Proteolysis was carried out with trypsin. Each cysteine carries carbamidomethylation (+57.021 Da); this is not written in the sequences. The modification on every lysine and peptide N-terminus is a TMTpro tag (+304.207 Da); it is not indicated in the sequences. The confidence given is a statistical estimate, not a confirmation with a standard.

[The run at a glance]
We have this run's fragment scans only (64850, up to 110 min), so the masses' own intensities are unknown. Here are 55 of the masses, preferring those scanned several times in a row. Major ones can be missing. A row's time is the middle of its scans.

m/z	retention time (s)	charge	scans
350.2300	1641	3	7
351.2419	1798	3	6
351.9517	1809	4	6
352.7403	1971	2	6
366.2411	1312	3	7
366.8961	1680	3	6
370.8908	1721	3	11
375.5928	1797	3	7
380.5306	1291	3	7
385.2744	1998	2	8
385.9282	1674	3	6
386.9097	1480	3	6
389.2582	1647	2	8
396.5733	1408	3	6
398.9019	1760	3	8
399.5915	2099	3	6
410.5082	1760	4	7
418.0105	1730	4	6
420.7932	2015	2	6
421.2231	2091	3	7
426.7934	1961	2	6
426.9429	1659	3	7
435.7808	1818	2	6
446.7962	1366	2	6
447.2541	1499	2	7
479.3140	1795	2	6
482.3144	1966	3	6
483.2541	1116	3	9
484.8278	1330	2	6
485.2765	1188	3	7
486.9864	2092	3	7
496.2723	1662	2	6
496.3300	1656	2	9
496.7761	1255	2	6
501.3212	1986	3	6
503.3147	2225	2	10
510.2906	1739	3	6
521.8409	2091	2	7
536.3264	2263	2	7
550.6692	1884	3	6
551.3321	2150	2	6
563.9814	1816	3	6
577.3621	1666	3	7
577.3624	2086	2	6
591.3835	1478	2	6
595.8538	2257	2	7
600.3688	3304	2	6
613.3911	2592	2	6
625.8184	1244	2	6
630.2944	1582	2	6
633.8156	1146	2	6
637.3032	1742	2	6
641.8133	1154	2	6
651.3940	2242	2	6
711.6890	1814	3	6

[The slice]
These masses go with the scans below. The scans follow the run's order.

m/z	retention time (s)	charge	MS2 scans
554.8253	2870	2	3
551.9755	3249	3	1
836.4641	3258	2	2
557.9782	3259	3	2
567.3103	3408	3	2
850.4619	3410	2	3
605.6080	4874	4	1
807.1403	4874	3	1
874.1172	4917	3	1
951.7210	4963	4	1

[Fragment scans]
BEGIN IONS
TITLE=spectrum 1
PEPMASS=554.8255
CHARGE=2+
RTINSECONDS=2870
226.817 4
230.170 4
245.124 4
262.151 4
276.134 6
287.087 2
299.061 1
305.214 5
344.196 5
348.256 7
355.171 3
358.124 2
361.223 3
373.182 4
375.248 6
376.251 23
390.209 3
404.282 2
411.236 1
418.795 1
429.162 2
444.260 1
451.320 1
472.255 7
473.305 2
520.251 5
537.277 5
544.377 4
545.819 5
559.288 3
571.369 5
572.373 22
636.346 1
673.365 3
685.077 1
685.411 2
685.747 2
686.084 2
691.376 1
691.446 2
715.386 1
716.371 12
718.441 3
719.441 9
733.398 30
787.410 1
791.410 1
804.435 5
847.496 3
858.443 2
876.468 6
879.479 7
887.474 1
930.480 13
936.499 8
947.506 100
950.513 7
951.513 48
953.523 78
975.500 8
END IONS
Top hit: APVFQSR
Confidence: very strong, 99%
Peak assignments: 245.124 -> y2-17 | 262.151 -> y2 | 305.214 -> whole tag | 344.196 -> int(PVF) | 348.256 -> a1 | 373.182 -> y3-17 | 376.251 -> b1 | 390.209 -> y3 | 472.255 -> int(PVFQ) | 473.305 -> b2 | 520.251 -> y4-17 | 537.277 -> y4 | 544.377 -> a3 | 545.819 -> p-18^2 | 559.288 -> int(PVFQS) | 572.373 -> b3 | 636.346 -> y5 | 691.446 -> a4 | 715.386 -> y6-18 | 716.371 -> y6-17 | 719.441 -> b4 | 733.398 -> y6 | 847.496 -> b5

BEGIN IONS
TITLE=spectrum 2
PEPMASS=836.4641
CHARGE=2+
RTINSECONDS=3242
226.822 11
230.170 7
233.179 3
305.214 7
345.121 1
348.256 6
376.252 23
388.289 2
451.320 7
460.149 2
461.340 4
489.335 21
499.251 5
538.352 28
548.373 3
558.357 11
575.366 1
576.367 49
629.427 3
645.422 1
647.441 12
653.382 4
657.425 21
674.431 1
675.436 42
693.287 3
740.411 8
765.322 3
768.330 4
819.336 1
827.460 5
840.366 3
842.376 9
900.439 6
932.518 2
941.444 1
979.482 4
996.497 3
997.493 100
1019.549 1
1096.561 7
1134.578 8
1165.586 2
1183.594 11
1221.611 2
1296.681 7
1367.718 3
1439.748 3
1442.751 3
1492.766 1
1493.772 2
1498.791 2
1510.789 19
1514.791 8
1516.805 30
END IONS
Top hit: ALSVPCSDSK
Confidence: very strong, 99%
Peak assignments: 305.214 -> whole tag | 345.121 -> int(PCS) | 348.256 -> a1 | 376.252 -> b1 | 451.320 -> y1 | 460.149 -> int(PCSD) | 461.340 -> a2 | 489.335 -> b2 | 499.251 -> y6^2 | 538.352 -> y2 | 548.373 -> a3 | 558.357 -> b3-18 | 576.367 -> b3 | 647.441 -> a4 | 653.382 -> y3 | 657.425 -> b4-18 | 675.436 -> b4 | 740.411 -> y4 | 827.460 -> p-18^2 | 900.439 -> y5 | 932.518 -> b6 | 979.482 -> y6-18 | 997.493 -> y6 | 1019.549 -> b7 | 1096.561 -> y7 | 1134.578 -> b8 | 1165.586 -> y8-18 | 1183.594 -> y8 | 1221.611 -> b9 | 1296.681 -> y9

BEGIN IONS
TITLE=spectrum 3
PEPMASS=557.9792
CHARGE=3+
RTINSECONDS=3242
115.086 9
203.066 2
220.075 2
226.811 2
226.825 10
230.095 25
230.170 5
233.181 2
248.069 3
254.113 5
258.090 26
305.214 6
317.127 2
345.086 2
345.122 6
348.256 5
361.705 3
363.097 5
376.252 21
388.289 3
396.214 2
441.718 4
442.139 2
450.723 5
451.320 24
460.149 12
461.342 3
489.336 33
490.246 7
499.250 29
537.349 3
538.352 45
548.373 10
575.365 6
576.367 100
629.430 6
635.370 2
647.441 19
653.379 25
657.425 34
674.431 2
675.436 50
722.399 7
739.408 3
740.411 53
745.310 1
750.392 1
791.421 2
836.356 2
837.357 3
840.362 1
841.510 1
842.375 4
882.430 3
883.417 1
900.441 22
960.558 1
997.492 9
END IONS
Same neutral mass as scan 2, in a different charge state and at about the same time. Recurring here: scan 2's b4, y1, y2, y3, y4, y5, y6 and y6^2.
Top hit: ALSVPCSDSK
Confidence: very strong, 99%
Peak assignments: 203.066 -> int(SD) | 220.075 -> int(CS-28) | 230.095 -> int(PC-28) | 248.069 -> int(CS) | 258.090 -> int(PC) | 305.214 -> whole tag | 345.086 -> int(CSD-18) | 345.122 -> int(PCS) | 348.256 -> a1 | 361.705 -> y4-18^2 | 363.097 -> int(CSD) | 376.252 -> b1 | 441.718 -> y5-18^2 | 450.723 -> y5^2 | 451.320 -> y1 | 460.149 -> int(PCSD) | 461.342 -> a2 | 489.336 -> b2 | 490.246 -> y6-18^2 | 499.250 -> y6^2 | 538.352 -> y2 | 548.373 -> a3 | 576.367 -> b3 | 635.370 -> y3-18 | 647.441 -> a4 | 653.379 -> y3 | 657.425 -> b4-18 | 675.436 -> b4 | 722.399 -> y4-18 | 740.411 -> y4 | 882.430 -> y5-18 | 883.417 -> y5-17 | 900.441 -> y5 | 997.492 -> y6

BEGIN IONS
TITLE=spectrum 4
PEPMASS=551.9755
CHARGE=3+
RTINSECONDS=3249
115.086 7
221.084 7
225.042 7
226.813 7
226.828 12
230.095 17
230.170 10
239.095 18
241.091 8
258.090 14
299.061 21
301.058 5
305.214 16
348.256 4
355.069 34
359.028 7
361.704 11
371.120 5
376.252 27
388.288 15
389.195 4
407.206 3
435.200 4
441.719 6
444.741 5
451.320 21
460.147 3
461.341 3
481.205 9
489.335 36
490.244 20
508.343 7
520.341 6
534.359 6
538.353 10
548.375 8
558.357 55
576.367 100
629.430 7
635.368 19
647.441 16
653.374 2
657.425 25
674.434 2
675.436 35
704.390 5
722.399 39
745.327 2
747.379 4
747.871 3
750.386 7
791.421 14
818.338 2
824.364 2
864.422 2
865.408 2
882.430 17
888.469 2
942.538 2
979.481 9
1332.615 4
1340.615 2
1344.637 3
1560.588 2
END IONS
Compared with scan 2, the neutral mass is about 18.01 Da lighter. Shared peaks include that scan's b1, b2, b3, b4, y1 and y2. Shifted by that mass, divided by the ion's charge: scan 2's y3 to 635.368, y4 to 722.399, y5 to 882.430, y6 to 979.481, y6^2 to 490.244.
Top hit: ALSVPCSD(-18.01)SK
Confidence: weak, 55%
Competing matches: ALSVPCS(-18.01)DSK - very weak, 30%
The peaks do not settle the modification site.
Peak assignments for the first candidate: 230.095 -> int(PC-28) | 258.090 -> int(PC) | 305.214 -> whole tag | 348.256 -> a1 | 361.704 -> y4^2 | 376.252 -> b1 | 441.719 -> y5^2 | 451.320 -> y1 | 461.341 -> a2 | 489.335 -> b2 | 490.244 -> y6^2 | 520.341 -> y2-18 | 538.353 -> y2 | 548.375 -> a3 | 558.357 -> b3-18 | 576.367 -> b3 | 635.368 -> y3 | 647.441 -> a4 | 657.425 -> b4-18 | 675.436 -> b4 | 704.390 -> y4-18 | 722.399 -> y4 | 864.422 -> y5-18 | 865.408 -> y5-17 | 882.430 -> y5 | 979.481 -> y6

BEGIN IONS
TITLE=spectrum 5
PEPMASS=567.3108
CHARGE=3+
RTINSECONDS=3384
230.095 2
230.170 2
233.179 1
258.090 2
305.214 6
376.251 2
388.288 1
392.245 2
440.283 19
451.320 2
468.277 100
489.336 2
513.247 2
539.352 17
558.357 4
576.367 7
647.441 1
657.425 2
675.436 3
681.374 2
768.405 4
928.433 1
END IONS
Compared with scan 3, this peptide measures about 27.99 Da heavier. Recurring here: that scan's b1, b2, b3, b4 and y1. Moved by the same mass, divided by the ion's charge: that scan's y3 to 681.374, y4 to 768.405, y5 to 928.433, y6^2 to 513.247.
Top hit: ALSVPCSDS(+27.99)K
Confidence: strong, 85%
Peak assignments: 305.214 -> whole tag | 376.251 -> b1 | 451.320 -> y1 | 489.336 -> b2 | 513.247 -> y6^2 | 558.357 -> b3-18 | 576.367 -> b3 | 647.441 -> a4 | 657.425 -> b4-18 | 675.436 -> b4 | 681.374 -> y3 | 768.405 -> y4 | 928.433 -> y5

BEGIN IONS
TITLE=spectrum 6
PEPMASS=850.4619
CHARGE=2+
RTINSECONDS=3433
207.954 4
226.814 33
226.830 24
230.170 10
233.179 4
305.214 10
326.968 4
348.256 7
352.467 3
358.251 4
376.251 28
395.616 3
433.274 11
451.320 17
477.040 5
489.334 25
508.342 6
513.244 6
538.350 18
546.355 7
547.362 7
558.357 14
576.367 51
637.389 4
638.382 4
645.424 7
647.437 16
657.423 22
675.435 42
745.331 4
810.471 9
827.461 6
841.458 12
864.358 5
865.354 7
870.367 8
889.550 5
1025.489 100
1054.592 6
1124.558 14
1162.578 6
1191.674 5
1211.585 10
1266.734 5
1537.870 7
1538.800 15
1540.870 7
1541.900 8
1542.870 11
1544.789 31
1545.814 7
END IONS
Same neutral mass as scan 5, in a different charge state. A modification may sit on another residue here, which would move the fragments between the two sites. Recurring here: scan 5's b1, b2, b3, b4, y1 and y6^2.
Top hit: ALSVPCS(+27.99)DSK
Confidence: strong, 85%
Peak assignments: 305.214 -> whole tag | 348.256 -> a1 | 376.251 -> b1 | 451.320 -> y1 | 489.334 -> b2 | 513.244 -> y6^2 | 538.350 -> y2 | 558.357 -> b3-18 | 576.367 -> b3 | 647.437 -> a4 | 657.423 -> b4-18 | 675.435 -> b4 | 841.458 -> p-18^2 | 1025.489 -> y6 | 1124.558 -> y7 | 1162.578 -> b8 | 1211.585 -> y8

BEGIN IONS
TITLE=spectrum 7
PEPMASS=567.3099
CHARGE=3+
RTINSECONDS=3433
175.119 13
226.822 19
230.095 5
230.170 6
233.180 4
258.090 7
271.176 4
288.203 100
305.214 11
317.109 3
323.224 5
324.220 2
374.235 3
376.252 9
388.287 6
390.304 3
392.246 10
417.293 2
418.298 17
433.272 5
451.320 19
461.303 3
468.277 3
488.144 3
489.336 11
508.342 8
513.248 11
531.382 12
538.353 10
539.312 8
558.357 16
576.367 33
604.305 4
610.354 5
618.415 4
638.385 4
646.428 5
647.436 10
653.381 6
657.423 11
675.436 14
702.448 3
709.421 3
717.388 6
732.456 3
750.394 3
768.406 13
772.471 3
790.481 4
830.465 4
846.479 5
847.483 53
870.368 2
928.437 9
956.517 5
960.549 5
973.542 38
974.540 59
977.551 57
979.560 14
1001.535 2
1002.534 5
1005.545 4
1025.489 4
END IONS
The same neutral mass as scan 6, at another charge and at about the same time. Shared peaks include scan 6's b1, b2, b3, b4, y1, y2, y6 and y6^2.
Top hit: ALSVPCS(+27.99)DSK
Confidence: strong, 90%
Peak assignments: 305.214 -> whole tag | 376.252 -> b1 | 451.320 -> y1 | 488.144 -> int(PCS(+27.99)D) | 489.336 -> b2 | 513.248 -> y6^2 | 538.353 -> y2 | 558.357 -> b3-18 | 576.367 -> b3 | 653.381 -> y3 | 657.423 -> b4-18 | 675.436 -> b4 | 750.394 -> y4-18 | 768.406 -> y4 | 928.437 -> y5 | 1025.489 -> y6

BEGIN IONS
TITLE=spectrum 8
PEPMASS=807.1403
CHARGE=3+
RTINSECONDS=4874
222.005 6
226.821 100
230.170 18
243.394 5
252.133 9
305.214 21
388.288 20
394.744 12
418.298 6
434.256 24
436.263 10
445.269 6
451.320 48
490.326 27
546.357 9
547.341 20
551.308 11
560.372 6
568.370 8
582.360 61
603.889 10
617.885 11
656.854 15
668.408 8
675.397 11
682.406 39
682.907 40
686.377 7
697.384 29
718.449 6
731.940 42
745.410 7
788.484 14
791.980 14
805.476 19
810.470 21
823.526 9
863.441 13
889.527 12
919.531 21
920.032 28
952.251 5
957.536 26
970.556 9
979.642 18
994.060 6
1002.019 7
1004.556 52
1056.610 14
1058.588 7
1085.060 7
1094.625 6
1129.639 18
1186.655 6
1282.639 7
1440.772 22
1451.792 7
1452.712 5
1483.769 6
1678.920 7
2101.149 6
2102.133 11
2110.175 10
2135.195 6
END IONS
Top hit: EIKPSAEVFLDMK
Confidence: very strong, 99%
Peak assignments: 305.214 -> whole tag | 434.256 -> b1 | 451.320 -> y1 | 490.326 -> b3^2 | 547.341 -> b2 | 582.360 -> y2 | 617.885 -> b6^2 | 682.406 -> b7^2 | 682.907 -> b7^2 isotope | 697.384 -> y3 | 731.940 -> b8^2 | 805.476 -> b9^2 | 810.470 -> y4 | 919.531 -> b11^2 | 920.032 -> b11^2 isotope | 957.536 -> y5 | 979.642 -> b3 | 1056.610 -> y6 | 1440.772 -> y10

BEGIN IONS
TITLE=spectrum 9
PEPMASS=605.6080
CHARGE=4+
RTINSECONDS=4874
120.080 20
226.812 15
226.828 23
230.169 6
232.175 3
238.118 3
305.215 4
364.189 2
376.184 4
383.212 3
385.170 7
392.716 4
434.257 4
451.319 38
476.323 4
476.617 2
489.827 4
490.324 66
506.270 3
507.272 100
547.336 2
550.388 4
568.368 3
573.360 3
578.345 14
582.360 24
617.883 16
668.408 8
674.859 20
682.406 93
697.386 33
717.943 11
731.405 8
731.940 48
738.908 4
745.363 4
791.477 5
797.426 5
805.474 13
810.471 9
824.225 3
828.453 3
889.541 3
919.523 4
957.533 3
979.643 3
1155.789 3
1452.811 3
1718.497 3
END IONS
The same neutral mass as scan 8, at another charge and at about the same time. The peaks in common include scan 8's b8^2, b9^2, b11^2, y1, y2, y3, y4 and y5.
Top hit: EIKPSAEVFLDMK
Confidence: very strong, 99%
Peak assignments: 120.080 -> immonium F | 305.215 -> whole tag | 376.184 -> int(EVF) | 385.170 -> int(PSAE) | 434.257 -> b1 | 451.319 -> y1 | 490.324 -> b3^2 | 547.336 -> b2 | 573.360 -> b5-18^2 | 582.360 -> y2 | 617.883 -> b6^2 | 682.406 -> b7^2 | 697.386 -> y3 | 731.940 -> b8^2 | 805.474 -> b9^2 | 810.471 -> y4 | 919.523 -> b11^2 | 957.533 -> y5 | 979.643 -> b3

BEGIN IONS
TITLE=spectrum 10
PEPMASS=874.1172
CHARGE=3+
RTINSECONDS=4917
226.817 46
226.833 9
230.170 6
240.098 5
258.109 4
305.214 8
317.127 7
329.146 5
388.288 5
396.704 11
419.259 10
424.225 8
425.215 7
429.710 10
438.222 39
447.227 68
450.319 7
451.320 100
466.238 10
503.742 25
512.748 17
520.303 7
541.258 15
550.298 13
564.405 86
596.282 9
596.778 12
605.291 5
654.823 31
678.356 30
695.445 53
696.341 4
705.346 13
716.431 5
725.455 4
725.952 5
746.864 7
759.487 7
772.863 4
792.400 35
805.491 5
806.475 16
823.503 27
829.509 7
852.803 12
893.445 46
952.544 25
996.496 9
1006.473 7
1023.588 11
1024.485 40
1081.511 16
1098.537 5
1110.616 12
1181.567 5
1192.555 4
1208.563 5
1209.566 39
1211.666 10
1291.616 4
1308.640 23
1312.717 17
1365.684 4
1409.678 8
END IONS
Top hit: NMQNTMGQVTTSAEQMLK
Confidence: very strong, 99%
Peak assignments: 240.098 -> int(EQ-18) | 258.109 -> int(EQ) | 305.214 -> whole tag | 317.127 -> int(MGQ) | 329.146 -> int(AEQ) | 419.259 -> b1 | 451.320 -> y1 | 550.298 -> b2 | 564.405 -> y2 | 678.356 -> b3 | 695.445 -> y3 | 792.400 -> b4 | 805.491 -> y4-18 | 806.475 -> y4-17 | 823.503 -> y4 | 893.445 -> b5 | 952.544 -> y5 | 996.496 -> a6 | 1006.473 -> b6-18 | 1023.588 -> y6 | 1024.485 -> b6 | 1081.511 -> b7 | 1110.616 -> y7 | 1181.567 -> a8 | 1192.555 -> b8-17 | 1209.566 -> b8 | 1211.666 -> y8 | 1291.616 -> b9-17 | 1308.640 -> b9 | 1312.717 -> y9 | 1409.678 -> b10

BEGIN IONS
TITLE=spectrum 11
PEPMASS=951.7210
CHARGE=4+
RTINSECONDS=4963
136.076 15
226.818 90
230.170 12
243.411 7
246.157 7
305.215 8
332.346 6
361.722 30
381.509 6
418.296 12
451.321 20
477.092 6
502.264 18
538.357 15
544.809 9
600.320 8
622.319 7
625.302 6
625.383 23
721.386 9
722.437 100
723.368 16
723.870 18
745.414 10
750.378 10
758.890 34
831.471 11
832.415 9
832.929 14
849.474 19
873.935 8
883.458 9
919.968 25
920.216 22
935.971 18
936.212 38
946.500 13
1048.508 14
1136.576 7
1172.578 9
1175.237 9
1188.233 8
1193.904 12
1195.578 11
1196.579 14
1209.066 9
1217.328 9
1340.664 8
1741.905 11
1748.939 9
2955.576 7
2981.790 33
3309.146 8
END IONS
Top hit: IFHEN(+0.98)GITNNAFTTNDYTGFYENLPSSK
Confidence: strong, 90%
Peak assignments: 136.076 -> immonium Y | 305.215 -> whole tag | 361.722 -> y4^2 | 418.296 -> b1 | 451.321 -> y1 | 502.264 -> b6^2 | 538.357 -> y2 | 600.320 -> b8-18^2 | 625.383 -> y3 | 722.437 -> y4 | 723.368 -> b10^2 | 723.870 -> b10^2 isotope | 750.378 -> b11-17^2 | 758.890 -> b11^2 | 831.471 -> b4 | 832.415 -> b12^2 | 873.935 -> b13-18^2 | 946.500 -> b5

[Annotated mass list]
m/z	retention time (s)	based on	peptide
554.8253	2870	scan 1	APVFQSR
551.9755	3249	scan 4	ALSVPCSD(-18.01)SK (site uncertain)
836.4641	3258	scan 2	ALSVPCSDSK
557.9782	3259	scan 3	ALSVPCSDSK
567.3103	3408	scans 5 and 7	ALSVPCS(+27.99)DSK
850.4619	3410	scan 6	ALSVPCS(+27.99)DSK
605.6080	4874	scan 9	EIKPSAEVFLDMK
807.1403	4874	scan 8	EIKPSAEVFLDMK
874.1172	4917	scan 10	NMQNTMGQVTTSAEQMLK
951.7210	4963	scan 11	IFHEN(+0.98)GITNNAFTTNDYTGFYENLPSSK